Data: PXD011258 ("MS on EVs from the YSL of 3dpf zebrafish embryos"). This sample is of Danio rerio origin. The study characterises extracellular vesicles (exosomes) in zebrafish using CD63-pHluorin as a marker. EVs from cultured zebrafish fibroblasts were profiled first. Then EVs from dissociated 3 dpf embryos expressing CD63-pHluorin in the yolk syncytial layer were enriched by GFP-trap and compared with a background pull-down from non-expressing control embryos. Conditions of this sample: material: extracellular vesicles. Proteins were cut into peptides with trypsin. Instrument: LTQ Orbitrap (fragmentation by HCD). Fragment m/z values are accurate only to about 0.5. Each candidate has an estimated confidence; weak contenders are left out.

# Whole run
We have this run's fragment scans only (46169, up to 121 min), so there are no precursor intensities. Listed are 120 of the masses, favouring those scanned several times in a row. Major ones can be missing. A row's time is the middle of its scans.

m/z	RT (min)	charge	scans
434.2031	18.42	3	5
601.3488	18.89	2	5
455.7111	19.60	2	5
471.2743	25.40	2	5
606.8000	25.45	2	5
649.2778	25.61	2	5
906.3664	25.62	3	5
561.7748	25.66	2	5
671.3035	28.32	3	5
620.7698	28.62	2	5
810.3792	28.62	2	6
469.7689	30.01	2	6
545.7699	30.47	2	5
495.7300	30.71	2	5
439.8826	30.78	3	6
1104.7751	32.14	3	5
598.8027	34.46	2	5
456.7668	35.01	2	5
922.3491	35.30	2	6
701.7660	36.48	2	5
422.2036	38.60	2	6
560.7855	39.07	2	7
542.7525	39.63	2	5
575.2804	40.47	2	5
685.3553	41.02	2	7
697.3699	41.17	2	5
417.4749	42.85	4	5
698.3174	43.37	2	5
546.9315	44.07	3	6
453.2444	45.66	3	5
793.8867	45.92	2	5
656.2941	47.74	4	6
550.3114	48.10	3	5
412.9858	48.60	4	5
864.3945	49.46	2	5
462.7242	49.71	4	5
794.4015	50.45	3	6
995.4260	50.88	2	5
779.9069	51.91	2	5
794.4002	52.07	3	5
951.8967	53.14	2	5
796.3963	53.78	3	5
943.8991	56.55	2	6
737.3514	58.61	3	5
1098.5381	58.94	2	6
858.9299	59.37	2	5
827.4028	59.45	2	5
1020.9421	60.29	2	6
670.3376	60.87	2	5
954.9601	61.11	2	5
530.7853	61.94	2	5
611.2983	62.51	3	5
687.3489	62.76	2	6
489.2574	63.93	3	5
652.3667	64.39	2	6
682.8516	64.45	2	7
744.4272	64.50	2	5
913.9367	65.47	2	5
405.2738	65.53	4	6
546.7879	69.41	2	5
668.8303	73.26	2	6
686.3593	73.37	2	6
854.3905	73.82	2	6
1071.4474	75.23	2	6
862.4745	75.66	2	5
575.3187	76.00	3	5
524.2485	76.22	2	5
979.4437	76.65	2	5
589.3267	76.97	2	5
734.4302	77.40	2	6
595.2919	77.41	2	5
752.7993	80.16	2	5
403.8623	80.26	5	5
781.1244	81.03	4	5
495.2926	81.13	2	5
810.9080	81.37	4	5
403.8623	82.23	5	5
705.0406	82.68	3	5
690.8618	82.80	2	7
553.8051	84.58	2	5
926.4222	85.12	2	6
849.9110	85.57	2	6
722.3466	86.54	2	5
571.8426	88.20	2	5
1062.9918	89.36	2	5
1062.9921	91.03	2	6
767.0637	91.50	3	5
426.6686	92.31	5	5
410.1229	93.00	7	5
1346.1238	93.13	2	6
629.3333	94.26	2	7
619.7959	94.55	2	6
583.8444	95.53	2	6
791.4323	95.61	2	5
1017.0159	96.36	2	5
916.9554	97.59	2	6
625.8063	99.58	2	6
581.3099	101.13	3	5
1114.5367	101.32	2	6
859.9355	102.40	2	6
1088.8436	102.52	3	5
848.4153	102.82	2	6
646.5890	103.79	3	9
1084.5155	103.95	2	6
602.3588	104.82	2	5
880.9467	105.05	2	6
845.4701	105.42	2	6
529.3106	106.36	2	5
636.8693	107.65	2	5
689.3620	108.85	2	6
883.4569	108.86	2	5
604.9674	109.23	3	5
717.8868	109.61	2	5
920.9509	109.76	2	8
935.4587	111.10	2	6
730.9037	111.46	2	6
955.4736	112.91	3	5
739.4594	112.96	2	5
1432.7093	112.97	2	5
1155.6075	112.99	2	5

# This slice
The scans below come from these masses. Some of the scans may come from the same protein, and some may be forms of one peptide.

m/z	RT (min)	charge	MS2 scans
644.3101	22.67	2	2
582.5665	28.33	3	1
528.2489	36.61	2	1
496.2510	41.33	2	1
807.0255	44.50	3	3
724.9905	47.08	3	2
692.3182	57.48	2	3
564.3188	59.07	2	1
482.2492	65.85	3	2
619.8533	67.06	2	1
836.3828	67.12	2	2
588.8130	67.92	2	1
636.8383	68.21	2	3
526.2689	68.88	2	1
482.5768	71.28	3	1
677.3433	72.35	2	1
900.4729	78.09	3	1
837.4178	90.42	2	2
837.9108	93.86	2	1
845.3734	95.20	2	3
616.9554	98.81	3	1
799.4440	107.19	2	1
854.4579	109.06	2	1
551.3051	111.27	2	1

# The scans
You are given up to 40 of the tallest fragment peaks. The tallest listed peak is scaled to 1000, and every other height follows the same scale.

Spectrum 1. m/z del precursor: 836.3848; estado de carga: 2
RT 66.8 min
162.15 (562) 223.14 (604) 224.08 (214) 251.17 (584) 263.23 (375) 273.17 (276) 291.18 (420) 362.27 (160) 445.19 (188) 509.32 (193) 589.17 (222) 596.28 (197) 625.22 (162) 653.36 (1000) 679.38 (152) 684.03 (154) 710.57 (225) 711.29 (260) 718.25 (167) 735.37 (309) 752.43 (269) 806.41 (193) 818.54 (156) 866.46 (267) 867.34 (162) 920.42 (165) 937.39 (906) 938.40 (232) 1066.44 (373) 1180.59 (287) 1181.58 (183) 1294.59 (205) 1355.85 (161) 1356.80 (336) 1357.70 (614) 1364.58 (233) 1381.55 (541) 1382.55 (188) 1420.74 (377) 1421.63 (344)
Assigned peaks: 162.15 a1, 263.23 a2, 273.17 b2-H2O, 291.18 b2, 362.27 y3, 509.32 y4, 589.17 b5-NH3, 596.28 y5, 653.36 y6, 718.25 b6-NH3, 735.37 b6, 752.43 y7, 806.41 b7, 866.46 y8, 867.34 y8 iso1, 920.42 b8, 937.39 y9, 938.40 y9 iso1, 1066.44 y10, 1180.59 y11, 1181.58 y11 iso1, 1294.59 y12, 1364.58 y13-NH3, 1381.55 y13, 1382.55 y13 iso1
First choice: (+42.01)-FTSNNEANVGSFNTK
Estimated probability: 0.40

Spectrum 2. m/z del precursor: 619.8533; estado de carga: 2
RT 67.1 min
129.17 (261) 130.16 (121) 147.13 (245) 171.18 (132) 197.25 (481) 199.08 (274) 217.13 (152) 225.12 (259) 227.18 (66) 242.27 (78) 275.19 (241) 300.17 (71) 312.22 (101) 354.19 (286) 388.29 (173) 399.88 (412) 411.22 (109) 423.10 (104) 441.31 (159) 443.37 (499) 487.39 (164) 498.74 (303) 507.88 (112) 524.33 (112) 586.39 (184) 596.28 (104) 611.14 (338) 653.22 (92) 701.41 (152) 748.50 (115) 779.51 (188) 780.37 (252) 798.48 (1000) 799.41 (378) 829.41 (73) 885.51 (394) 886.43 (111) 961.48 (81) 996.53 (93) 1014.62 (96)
Assigned peaks: 129.17 y1-H2O, 147.13 y1, 197.25 a2, 225.12 b2, 275.19 y2, 354.19 b3, 388.29 y3, 399.88 y7 2+, 423.10 b4-H2O, 441.31 b4, 443.37 y8 2+, 487.39 y4, 498.74 y9-H2O 2+, 507.88 y9 2+, 586.39 y5, 611.14 parent-H2O 2+, 653.22 b6, 701.41 y6, 798.48 y7, 799.41 y7 iso1, 885.51 y8, 886.43 y8 iso1, 996.53 y9-H2O, 1014.62 y9
First choice: (-17.03)-QIESPDVVLKK
Estimated probability: 0.99

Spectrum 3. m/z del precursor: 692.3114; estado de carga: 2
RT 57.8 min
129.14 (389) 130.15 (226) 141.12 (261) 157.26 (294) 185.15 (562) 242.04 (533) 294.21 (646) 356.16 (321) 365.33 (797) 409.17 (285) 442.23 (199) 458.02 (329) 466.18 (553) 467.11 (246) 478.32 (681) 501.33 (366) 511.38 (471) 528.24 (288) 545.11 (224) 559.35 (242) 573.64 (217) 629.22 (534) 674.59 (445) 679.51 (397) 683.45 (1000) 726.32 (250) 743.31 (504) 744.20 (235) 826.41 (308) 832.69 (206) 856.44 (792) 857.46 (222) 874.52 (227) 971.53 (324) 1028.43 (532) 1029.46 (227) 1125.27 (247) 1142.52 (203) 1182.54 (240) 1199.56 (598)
Assigned peaks: 129.14 y1-H2O, 185.15 b2, 242.04 b3, 294.21 y2, 356.16 b4, 409.17 y3, 466.18 y4, 528.24 b6, 629.22 y5, 683.45 parent-H2O 2+, 726.32 y6-NH3, 743.31 y6, 744.20 y6 iso1, 856.44 y7, 857.46 y7 iso1, 971.53 y8, 1028.43 y9, 1029.46 y9 iso1, 1142.52 y10, 1182.54 y11-NH3, 1199.56 y11
First choice: (+26.02)-TGGNGDLNYGDFK
Estimated probability: 0.85

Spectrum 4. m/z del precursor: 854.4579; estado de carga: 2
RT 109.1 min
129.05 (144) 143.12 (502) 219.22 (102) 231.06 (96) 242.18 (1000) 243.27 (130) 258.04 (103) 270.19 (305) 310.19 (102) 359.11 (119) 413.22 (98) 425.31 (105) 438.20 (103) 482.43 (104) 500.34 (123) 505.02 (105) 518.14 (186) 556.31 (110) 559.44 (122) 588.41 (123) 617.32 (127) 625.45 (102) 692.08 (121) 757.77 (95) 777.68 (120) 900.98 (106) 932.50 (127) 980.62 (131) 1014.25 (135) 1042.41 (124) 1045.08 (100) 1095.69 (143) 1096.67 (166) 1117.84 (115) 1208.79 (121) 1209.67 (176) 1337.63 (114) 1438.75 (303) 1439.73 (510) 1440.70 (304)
Assigned peaks: 129.05 y1-H2O, 143.12 a1, 242.18 a2, 258.04 y2-H2O, 270.19 b2, 482.43 b4-H2O, 500.34 b4, 518.14 y4, 617.32 y5, 980.62 y8, 1095.69 y9, 1208.79 y10, 1337.63 y11, 1438.75 y12
First choice: (+57.02)-LVTELDTYVVEIEK
Estimated probability: 0.65

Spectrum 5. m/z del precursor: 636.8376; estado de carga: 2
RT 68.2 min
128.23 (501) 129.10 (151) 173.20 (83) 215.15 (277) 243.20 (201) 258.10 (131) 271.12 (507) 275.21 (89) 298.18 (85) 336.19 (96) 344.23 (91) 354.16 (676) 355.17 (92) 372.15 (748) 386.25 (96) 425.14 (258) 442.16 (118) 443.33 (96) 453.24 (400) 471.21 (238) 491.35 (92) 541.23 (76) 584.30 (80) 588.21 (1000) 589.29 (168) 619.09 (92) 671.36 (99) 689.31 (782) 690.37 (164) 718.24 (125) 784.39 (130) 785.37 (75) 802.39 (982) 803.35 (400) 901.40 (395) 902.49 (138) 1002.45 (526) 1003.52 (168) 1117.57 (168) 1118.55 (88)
Assigned peaks: 128.23 a1, 243.20 a2, 258.10 y2-NH3, 271.12 b2, 275.21 y2, 336.19 y6-H2O 2+, 344.23 a3, 354.16 b3-H2O, 355.17 b3-H2O iso1, 372.15 b3, 386.25 y3-H2O, 453.24 b4-H2O, 471.21 b4, 491.35 y4, 584.30 b5, 588.21 y5, 589.29 y5 iso1, 671.36 y6-H2O, 689.31 y6, 690.37 y6 iso1, 784.39 y7-H2O, 802.39 y7, 803.35 y7 iso1, 901.40 y8, 902.49 y8 iso1, 1002.45 y9, 1003.52 y9 iso1, 1117.57 y10, 1118.55 y10 iso1
First choice: (+42.01)-IDTVLTPSEQK
Estimated probability: 0.90

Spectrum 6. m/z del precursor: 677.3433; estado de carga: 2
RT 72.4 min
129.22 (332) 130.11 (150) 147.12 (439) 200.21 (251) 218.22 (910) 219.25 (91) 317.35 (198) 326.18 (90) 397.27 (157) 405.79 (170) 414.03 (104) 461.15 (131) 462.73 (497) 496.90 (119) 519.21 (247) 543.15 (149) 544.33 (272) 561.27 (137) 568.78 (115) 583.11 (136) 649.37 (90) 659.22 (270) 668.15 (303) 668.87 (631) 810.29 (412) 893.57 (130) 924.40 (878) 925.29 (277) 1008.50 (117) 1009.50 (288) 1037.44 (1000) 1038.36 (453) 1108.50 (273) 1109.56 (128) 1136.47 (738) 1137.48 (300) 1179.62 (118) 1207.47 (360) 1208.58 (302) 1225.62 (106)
Assigned peaks: 147.12 y1, 200.21 y2-H2O, 218.22 y2, 317.35 y3, 405.79 b6 2+, 461.15 b3, 462.73 b7 2+, 519.21 b8 2+, 544.33 y5, 568.78 b9 2+, 583.11 y10 2+, 659.22 y6, 668.15 parent-H2O 2+, 810.29 b6, 893.57 y8, 924.40 b7, 925.29 b7 iso1, 1008.50 y9, 1009.50 a8, 1037.44 b8, 1038.36 b8 iso1, 1108.50 a9, 1136.47 b9, 1137.48 b9 iso1, 1207.47 b10, 1208.58 b10 iso1
First choice: (+42.01)-FRDYADNLVAK
Estimated probability: 0.65

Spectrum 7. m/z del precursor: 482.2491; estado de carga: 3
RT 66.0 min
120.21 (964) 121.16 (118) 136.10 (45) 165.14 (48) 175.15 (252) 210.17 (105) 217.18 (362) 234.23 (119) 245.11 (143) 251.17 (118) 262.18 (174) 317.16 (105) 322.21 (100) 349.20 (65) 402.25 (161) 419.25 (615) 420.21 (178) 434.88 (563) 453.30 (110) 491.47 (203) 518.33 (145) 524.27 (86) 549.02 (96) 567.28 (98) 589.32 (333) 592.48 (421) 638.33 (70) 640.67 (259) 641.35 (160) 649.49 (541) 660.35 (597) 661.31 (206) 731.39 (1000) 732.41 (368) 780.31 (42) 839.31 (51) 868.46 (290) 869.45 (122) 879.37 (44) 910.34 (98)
Assigned peaks: 120.21 immonium F, 175.15 y1, 210.17 y3 2+, 245.11 b2-NH3, 262.18 b2, 322.21 y2, 349.20 b3, 402.25 y3-NH3, 419.25 y3, 420.21 y3 iso1, 434.88 y8 2+, 491.47 y9 2+, 518.33 y4, 549.02 y10 2+, 589.32 y5, 592.48 y11 2+, 649.49 y12 2+, 660.35 y6, 661.31 y6 iso1, 731.39 y7, 732.41 y7 iso1, 839.31 b8-NH3, 868.46 y8, 869.45 y8 iso1
First choice: FNSDLHAAAVPFR
Estimated probability: 0.99

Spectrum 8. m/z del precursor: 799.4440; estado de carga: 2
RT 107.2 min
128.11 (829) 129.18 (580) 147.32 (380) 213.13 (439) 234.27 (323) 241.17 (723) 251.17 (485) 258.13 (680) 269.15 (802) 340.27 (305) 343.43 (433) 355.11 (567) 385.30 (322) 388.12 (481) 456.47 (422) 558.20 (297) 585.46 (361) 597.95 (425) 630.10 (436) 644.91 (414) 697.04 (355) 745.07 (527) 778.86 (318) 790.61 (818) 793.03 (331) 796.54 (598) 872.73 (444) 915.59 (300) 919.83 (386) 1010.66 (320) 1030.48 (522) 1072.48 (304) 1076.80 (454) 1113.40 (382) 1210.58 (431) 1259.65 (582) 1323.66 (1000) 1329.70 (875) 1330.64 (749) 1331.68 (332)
Assigned peaks: 128.11 a1, 241.17 a2, 251.17 b2-H2O, 269.15 b2, 340.27 b3, 388.12 y3, 790.61 parent-H2O 2+, 796.54 b7, 915.59 y7, 1030.48 y8, 1210.58 b10, 1323.66 b11, 1329.70 y11, 1330.64 y11 iso1
First choice: (+42.01)-ILADIDIREEIQK
Estimated probability: 0.60

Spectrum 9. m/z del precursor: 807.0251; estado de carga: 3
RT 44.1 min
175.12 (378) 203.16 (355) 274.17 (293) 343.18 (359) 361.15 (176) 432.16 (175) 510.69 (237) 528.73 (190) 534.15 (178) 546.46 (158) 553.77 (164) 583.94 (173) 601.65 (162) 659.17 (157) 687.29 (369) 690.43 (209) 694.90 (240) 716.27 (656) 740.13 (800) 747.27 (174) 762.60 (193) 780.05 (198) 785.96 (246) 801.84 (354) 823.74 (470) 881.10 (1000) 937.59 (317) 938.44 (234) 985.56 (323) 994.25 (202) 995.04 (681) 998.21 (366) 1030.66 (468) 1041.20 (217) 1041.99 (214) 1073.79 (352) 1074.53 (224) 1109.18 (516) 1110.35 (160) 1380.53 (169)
Assigned peaks: 175.12 y1, 203.16 b2, 274.17 b3, 343.18 b4-H2O, 361.15 b4, 432.16 b5, 528.73 b15 3+, 546.46 b6, 659.17 b7, 687.29 y18 3+, 690.43 y12 2+, 716.27 y19 3+, 740.13 y20 3+, 823.74 y14 2+, 881.10 y15 2+, 937.59 y16 2+, 1073.79 y19 2+, 1109.18 y20 2+
First choice: SDASANLDEHTASHM(+15.99)C(+57.02)SLSLTR
Estimated probability: 0.40

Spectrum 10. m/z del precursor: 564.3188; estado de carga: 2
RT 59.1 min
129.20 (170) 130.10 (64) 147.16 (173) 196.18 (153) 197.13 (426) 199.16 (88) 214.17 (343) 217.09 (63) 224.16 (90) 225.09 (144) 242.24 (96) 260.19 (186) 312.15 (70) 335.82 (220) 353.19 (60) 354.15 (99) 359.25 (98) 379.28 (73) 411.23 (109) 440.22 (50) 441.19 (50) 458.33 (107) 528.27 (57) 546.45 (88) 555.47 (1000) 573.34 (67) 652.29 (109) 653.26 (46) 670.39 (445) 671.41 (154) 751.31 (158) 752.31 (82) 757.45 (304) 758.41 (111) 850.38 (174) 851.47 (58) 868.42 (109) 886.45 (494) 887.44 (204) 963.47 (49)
Assigned peaks: 129.20 y1-H2O, 147.16 y1, 214.17 a2, 224.16 b2-H2O, 225.09 b2-NH3, 242.24 b2, 260.19 y2, 335.82 y6 2+, 353.19 b3-H2O, 354.15 b3-NH3, 359.25 y3, 379.28 y7 2+, 440.22 b4-H2O, 458.33 y4, 555.47 parent-H2O 2+, 573.34 y5, 652.29 b6-H2O, 670.39 y6, 671.41 y6 iso1, 751.31 b7-H2O, 757.45 y7, 758.41 y7 iso1, 850.38 b8-H2O, 868.42 b8, 886.45 y8, 887.44 y8 iso1, 963.47 b9-H2O
First choice: QIESPDVVLK
Estimated probability: 0.99

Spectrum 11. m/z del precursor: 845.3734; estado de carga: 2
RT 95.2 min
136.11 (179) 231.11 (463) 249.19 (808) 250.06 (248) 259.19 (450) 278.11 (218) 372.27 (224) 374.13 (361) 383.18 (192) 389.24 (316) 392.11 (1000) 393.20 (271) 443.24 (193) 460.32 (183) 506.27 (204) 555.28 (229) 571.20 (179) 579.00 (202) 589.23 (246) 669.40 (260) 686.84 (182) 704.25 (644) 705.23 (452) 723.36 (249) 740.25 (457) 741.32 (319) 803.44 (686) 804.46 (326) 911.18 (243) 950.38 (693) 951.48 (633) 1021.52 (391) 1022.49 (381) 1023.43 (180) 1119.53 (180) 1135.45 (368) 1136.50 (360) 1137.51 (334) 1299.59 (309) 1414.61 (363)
Assigned peaks: 136.11 immonium Y, 249.19 a2, 259.19 b2-H2O, 372.27 y3-NH3, 374.13 b3-H2O, 389.24 y3, 392.11 b3, 393.20 b3 iso1, 443.24 y4-NH3, 460.32 y4, 555.28 b4, 571.20 y5-H2O, 589.23 y5, 669.40 b5, 704.25 y6, 723.36 b6-NH3, 740.25 b6, 803.44 y7, 804.46 y7 iso1, 950.38 y8, 1021.52 y9, 1135.45 y10
First choice: (+42.01)-SFDYNAFVDEANQK
Estimated probability: 0.85

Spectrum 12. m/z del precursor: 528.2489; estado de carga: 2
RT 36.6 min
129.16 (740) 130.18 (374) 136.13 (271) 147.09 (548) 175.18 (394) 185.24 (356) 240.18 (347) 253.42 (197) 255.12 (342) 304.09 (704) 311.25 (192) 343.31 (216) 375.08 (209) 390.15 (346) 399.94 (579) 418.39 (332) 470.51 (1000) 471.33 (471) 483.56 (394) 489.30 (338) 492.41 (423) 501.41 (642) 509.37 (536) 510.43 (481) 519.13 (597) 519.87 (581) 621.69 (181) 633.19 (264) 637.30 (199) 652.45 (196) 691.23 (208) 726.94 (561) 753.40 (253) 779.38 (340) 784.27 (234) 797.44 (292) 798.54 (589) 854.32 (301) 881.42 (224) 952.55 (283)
Assigned peaks: nothing assigned
First choice: unidentified

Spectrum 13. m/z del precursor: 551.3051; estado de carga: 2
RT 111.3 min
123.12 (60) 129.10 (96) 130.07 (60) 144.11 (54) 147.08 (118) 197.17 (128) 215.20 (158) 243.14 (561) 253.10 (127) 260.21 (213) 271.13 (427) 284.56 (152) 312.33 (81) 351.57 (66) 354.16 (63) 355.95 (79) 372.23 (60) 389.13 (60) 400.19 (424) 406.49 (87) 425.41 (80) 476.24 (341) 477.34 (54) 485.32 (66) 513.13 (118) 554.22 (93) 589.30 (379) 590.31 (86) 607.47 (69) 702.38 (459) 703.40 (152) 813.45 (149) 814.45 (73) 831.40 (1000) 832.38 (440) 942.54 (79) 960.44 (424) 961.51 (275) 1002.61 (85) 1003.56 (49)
Assigned peaks: 129.10 y1-H2O, 147.08 y1, 243.14 a2, 253.10 b2-H2O, 260.21 y2, 271.13 b2, 351.57 y6 2+, 389.13 y3, 400.19 b3, 476.24 y4, 477.34 y4 iso1, 485.32 a4, 513.13 b4, 589.30 y5, 590.31 y5 iso1, 702.38 y6, 703.40 y6 iso1, 813.45 y7-H2O, 831.40 y7, 832.38 y7 iso1, 942.54 y8-H2O, 960.44 y8, 961.51 y8 iso1
First choice: (+42.01)-VEEILSELK
Estimated probability: 0.85

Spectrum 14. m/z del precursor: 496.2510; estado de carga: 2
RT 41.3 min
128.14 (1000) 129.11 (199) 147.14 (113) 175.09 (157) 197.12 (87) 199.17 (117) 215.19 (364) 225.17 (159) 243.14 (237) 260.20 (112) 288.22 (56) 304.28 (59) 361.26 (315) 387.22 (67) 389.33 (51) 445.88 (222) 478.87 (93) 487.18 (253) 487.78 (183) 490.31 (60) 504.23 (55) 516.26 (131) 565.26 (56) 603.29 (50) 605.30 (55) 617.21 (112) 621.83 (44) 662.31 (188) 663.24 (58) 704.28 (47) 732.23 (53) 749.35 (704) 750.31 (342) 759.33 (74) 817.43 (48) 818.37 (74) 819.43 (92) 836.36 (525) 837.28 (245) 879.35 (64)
Assigned peaks: 128.14 a1, 147.14 y1, 215.19 a2, 225.17 b2-H2O, 243.14 b2, 260.20 y2, 387.22 b4, 389.33 y3, 504.23 y4, 603.29 b6, 605.30 y5, 662.31 y6, 663.24 y6 iso1, 704.28 a7, 732.23 b7, 749.35 y7, 750.31 y7 iso1, 817.43 a8, 818.37 y8-H2O, 819.43 y8-NH3, 836.36 y8, 837.28 y8 iso1
First choice: (+42.01)-LSSGTDELK
Estimated probability: 0.85

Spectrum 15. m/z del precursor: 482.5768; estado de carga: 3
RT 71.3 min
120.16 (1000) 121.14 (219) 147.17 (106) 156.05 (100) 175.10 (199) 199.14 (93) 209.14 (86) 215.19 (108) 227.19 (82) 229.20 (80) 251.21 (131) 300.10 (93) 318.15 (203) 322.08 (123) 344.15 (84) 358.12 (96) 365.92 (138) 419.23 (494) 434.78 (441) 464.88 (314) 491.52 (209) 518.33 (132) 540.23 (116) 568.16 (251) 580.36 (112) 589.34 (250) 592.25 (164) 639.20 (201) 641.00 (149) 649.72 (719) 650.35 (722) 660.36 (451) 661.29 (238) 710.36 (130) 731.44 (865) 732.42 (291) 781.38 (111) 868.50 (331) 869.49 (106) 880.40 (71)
Compared with scan 7, this peptide measures about 0.98 Da heavier. Shared peaks include that scan's y5, y6, y7, y8, y8 2+, y9 2+, y11 2+ and y12 2+.
Assigned peaks: 120.16 immonium F, 175.10 y1, 322.08 y2 or a3, 358.12 b6 2+, 419.23 y3, 434.78 y8 2+, 464.88 b9 2+, 491.52 y9 2+, 518.33 y4, 589.34 y5, 592.25 y11 2+, 641.00 y12-H2O 2+, 649.72 y12 2+, 660.36 y6, 661.29 y6 iso1, 731.44 y7, 732.42 y7 iso1, 868.50 y8, 869.49 y8 iso1
First choice: FN(+0.98)SDLHAAAVPFR
Estimated probability: 0.99

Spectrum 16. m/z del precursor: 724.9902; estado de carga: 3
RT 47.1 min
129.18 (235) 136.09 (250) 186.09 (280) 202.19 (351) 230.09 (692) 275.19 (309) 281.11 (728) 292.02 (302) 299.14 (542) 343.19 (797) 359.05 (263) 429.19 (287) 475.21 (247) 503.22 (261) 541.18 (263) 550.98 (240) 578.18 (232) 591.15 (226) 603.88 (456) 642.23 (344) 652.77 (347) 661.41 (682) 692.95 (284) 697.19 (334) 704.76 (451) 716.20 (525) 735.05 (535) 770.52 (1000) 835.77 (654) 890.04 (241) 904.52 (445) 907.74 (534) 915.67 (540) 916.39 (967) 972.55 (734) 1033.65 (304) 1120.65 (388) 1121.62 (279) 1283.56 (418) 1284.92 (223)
Assigned peaks: 129.18 y1-H2O or y2-H2O 2+, 136.09 immonium Y, 202.19 a2, 230.09 b2, 275.19 y2, 343.19 b3, 475.21 a4 or y4, 503.22 b4, 642.23 y11 2+, 661.41 y6, 735.05 y13 2+, 770.52 y14 2+, 835.77 y15 2+, 904.52 y8, 916.39 y16 2+, 972.55 y17 2+, 1033.65 y9, 1120.65 y10, 1121.62 y10 iso1, 1283.56 y11
First choice: NDLC(+57.02)MAGQYSEQDGESLKK
Estimated probability: 0.99

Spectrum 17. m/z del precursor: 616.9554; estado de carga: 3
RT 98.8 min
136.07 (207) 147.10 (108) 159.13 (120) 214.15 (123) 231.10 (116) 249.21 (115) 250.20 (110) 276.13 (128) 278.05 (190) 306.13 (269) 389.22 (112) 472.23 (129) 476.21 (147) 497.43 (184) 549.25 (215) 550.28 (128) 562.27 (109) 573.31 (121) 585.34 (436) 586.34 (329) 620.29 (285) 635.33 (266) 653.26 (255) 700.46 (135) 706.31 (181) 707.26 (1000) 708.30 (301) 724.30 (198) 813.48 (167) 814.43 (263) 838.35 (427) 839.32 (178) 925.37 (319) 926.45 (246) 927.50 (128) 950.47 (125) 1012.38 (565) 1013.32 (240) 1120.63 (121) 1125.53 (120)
Assigned peaks: 136.07 immonium Y, 147.10 y1, 276.13 y2, 389.22 y3, 472.23 b4-H2O, 497.43 b9-H2O 2+, 549.25 y4, 620.29 y5, 635.33 b5-H2O, 653.26 b5, 706.31 b6-H2O, 707.26 y6, 708.30 y6 iso1, 724.30 b6, 838.35 y7, 839.32 y7 iso1, 925.37 y8, 1012.38 y9, 1013.32 y9 iso1, 1125.53 y10
First choice: EFVNYALSSMSAC(+57.02)IEK
Estimated probability: 0.99

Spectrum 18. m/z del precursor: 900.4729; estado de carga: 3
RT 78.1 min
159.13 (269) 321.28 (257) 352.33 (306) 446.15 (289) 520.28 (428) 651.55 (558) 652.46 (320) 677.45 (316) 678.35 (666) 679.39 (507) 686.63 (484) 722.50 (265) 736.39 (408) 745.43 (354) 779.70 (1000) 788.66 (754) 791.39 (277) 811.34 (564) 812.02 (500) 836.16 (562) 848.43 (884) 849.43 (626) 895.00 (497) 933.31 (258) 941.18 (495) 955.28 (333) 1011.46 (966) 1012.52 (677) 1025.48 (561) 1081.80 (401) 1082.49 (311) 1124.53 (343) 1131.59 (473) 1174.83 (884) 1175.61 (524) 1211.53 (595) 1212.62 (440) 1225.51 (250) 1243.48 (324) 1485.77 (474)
Assigned peaks: 321.28 y3, 352.33 b3, 520.28 y5, 678.35 y7, 722.50 b7, 788.66 b15 2+, 791.39 y8, 848.43 y9, 933.31 y18 2+, 955.28 b18 2+, 1011.46 y10, 1012.52 y10 iso1, 1025.48 y20 2+, 1081.80 y21 2+, 1124.53 y11, 1174.83 y23 2+, 1211.53 y12, 1212.62 y12 iso1, 1225.51 b24-NH3 2+, 1243.48 y24 2+
First choice: ITHSVLAIDHQSSVSLYGLSAQASSK
Estimated probability: 0.99

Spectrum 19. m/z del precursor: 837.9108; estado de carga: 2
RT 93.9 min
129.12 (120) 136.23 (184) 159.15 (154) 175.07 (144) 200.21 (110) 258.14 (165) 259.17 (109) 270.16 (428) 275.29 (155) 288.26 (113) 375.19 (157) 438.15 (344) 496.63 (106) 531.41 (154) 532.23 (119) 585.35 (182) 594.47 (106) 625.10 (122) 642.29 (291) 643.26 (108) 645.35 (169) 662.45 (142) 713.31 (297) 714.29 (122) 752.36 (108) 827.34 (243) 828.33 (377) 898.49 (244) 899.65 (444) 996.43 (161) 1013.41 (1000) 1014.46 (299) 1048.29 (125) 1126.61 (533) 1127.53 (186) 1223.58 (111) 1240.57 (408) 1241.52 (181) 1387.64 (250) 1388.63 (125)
Assigned peaks: 129.12 y1-H2O, 175.07 b2, 258.14 y2-NH3, 270.16 b3-H2O, 275.29 y2, 288.26 b3, 438.15 y3, 585.35 y4, 642.29 y5, 643.26 y5 iso1, 645.35 b6-NH3, 662.45 b6, 713.31 y6, 714.29 y6 iso1, 828.33 y7, 899.65 y8, 996.43 y9-NH3, 1013.41 y9, 1014.46 y9 iso1, 1126.61 y10, 1127.53 y10 iso1, 1223.58 y11-NH3, 1240.57 y11, 1241.52 y11 iso1, 1387.64 y12, 1388.63 y12 iso1
First choice: SSIFNLNAN(+0.98)AGFYQK
Estimated probability: 0.65
Also possible: SSIFNLN(+0.98)ANAGFYQK, 0.30
The peaks do not settle the modification site.

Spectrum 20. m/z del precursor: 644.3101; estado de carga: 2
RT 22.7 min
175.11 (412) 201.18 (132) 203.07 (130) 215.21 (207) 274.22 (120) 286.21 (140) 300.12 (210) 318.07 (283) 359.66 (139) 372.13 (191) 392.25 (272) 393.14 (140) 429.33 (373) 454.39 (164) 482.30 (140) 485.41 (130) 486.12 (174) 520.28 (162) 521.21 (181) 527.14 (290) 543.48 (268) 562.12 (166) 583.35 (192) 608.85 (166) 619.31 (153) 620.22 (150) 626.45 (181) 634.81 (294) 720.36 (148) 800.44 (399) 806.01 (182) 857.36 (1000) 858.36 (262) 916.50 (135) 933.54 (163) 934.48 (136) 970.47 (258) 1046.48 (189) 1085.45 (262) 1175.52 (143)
Assigned peaks: 175.11 y1 or a2, 203.07 b2, 274.22 y2, 300.12 b3-H2O, 318.07 b3, 372.13 y6 2+, 429.33 y8 2+, 482.30 y4, 527.14 b6-H2O, 543.48 y10 2+, 583.35 y5, 800.44 y7, 857.36 y8, 858.36 y8 iso1, 970.47 y9, 1085.45 y10
First choice: TTDLGGC(+57.02)TAHVR
Estimated probability: 0.99

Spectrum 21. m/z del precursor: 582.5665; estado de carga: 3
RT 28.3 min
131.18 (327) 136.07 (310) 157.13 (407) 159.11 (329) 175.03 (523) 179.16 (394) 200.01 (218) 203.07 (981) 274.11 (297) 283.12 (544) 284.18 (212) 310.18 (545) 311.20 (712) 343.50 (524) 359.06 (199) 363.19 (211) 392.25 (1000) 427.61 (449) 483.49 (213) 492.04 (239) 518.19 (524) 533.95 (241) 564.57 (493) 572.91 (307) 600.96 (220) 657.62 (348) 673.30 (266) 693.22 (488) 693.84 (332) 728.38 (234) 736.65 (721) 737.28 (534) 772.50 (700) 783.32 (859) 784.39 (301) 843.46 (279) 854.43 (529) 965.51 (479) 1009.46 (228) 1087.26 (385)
Assigned peaks: 175.03 a2, 179.16 y1, 203.07 b2, 274.11 b3, 310.18 y2, 363.19 y9 3+, 533.95 y4, 600.96 y10 2+, 657.62 y11 2+, 693.22 y12 2+, 736.65 y13 2+, 772.50 y14 2+, 843.46 y7, 1087.26 y9
First choice: SDASANLDEHTASHMC(+57.02)
Estimated probability: 0.99

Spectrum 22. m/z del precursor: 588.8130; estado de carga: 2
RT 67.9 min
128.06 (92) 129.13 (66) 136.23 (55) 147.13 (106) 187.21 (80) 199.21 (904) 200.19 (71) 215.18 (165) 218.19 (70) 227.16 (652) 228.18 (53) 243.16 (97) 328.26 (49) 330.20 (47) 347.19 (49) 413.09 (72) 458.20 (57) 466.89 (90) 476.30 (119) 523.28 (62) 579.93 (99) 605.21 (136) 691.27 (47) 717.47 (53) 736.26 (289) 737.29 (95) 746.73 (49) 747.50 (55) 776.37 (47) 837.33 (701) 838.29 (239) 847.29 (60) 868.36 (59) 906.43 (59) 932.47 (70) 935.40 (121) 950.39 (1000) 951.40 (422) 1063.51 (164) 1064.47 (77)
Assigned peaks: 147.13 y1, 199.21 a2, 218.19 y2, 227.16 b2, 330.20 y3-NH3, 347.19 y3, 458.20 y4-H2O, 466.89 y8-H2O 2+, 476.30 y4, 523.28 y9-H2O 2+, 579.93 parent-H2O 2+, 605.21 y5, 736.26 y6, 737.29 y6 iso1, 837.33 y7, 838.29 y7 iso1, 932.47 y8-H2O, 950.39 y8, 951.40 y8 iso1, 1063.51 y9, 1064.47 y9 iso1
First choice: LLLTMEEEAK
Estimated probability: 0.99

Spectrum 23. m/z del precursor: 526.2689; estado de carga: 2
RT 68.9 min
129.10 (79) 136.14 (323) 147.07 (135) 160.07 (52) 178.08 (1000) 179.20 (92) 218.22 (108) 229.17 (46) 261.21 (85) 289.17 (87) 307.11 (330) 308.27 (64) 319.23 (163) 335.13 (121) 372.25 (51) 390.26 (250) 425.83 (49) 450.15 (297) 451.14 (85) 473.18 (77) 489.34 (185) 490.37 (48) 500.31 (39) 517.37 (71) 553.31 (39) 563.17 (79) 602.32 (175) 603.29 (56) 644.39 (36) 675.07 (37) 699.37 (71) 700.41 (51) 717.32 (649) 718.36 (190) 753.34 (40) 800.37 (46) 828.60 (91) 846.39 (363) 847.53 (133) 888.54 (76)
Assigned peaks: 129.10 y1-H2O, 136.14 immonium Y, 147.07 y1, 178.08 a1, 218.22 y2, 307.11 a2, 319.23 y3, 335.13 b2, 372.25 y4-H2O, 390.26 y4, 450.15 b3, 451.14 b3 iso1, 489.34 y5, 490.37 y5 iso1, 517.37 parent-H2O 2+, 563.17 b4, 602.32 y6, 603.29 y6 iso1, 644.39 b5-H2O, 699.37 y7-H2O, 717.32 y7, 718.36 y7 iso1, 846.39 y8, 847.53 y8 iso1
First choice: (+42.01)-YEDLVATAK
Estimated probability: 0.80

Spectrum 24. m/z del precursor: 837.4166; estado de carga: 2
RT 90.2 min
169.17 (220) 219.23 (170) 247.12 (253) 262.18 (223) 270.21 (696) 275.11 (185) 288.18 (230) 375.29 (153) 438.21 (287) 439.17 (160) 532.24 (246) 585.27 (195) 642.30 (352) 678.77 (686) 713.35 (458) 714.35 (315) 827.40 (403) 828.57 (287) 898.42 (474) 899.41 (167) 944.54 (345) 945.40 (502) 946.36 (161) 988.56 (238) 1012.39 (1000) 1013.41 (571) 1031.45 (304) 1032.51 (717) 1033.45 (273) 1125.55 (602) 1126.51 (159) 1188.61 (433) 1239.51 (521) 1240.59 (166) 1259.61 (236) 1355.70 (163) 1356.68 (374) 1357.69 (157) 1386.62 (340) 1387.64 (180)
Assigned peaks: 270.21 b3-H2O, 275.11 y2, 288.18 b3, 438.21 y3, 532.24 b5-NH3, 585.27 y4, 642.30 y5, 713.35 y6, 827.40 y7, 898.42 y8, 899.41 y8 iso1, 1012.39 y9, 1013.41 y9 iso1, 1032.51 b10, 1033.45 b10 iso1, 1125.55 y10, 1126.51 y10 iso1, 1239.51 y11, 1240.59 y11 iso1, 1386.62 y12, 1387.64 y12 iso1
First choice: SSIFNLNANAGFYQK
Estimated probability: 0.99

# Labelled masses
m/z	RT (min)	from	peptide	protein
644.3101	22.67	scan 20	TTDLGGC(+57.02)TAHVR	lman2lb
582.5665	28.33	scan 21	SDASANLDEHTASHMC(+57.02)	apobb.1
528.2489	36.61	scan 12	not assigned	-
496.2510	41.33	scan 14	(+42.01)-LSSGTDELK	apobb.1
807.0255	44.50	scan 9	SDASANLDEHTASHM(+15.99)C(+57.02)SLSLTR (only a guess)	apobb.1, if the peptide is right
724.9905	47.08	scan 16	NDLC(+57.02)MAGQYSEQDGESLKK	atp1b3a
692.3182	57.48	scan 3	(+26.02)-TGGNGDLNYGDFK	apobb.1
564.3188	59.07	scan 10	QIESPDVVLK	apobb.1
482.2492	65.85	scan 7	FNSDLHAAAVPFR	apobb.1
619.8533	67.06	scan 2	(-17.03)-QIESPDVVLKK	apobb.1
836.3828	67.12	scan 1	(+42.01)-FTSNNEANVGSFNTK (only a guess)	apobb.1, if the peptide is right
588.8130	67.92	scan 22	LLLTMEEEAK	apobb.1
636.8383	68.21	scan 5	(+42.01)-IDTVLTPSEQK	apobb.1
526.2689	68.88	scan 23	(+42.01)-YEDLVATAK (uncertain)	apobb.1, if the peptide is right
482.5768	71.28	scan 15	FN(+0.98)SDLHAAAVPFR	apobb.1
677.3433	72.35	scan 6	(+42.01)-FRDYADNLVAK (uncertain)	apobb.1, if the peptide is right
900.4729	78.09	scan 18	ITHSVLAIDHQSSVSLYGLSAQASSK	apobb.1
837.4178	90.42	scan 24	SSIFNLNANAGFYQK	apobb.1
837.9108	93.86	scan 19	SSIFNLNAN(+0.98)AGFYQK (site uncertain)	apobb.1
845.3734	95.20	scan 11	(+42.01)-SFDYNAFVDEANQK	apobb.1
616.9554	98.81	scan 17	EFVNYALSSMSAC(+57.02)IEK	apobb.1
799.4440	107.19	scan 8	(+42.01)-ILADIDIREEIQK (uncertain)	apobb.1, if the peptide is right
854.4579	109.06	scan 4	(+57.02)-LVTELDTYVVEIEK (uncertain)	apobb.1, if the peptide is right
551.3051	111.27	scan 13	(+42.01)-VEEILSELK	apobb.1

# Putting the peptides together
- Scans 2, 3, 5, 7, 10, 11, 13, 14, 15, 17, 18, 19, 21, 22 and 24: 13 peptides of Apolipoprotein Bb, tandem duplicate 1 isoform X1 (apobb.1, A0A8M2B7H0). These scans cover residues 1571-1586, 1715-1723, 1778-1790, 1854-1864, 2114-2122, 2270-2283, 2309-2324, 2643-2668, 2730-2739, 3002-3016, 3192-3204 and 3641-3651 of its 3739 residues. Scans 1, 4, 6, 8, 9 and 23 may belong here too.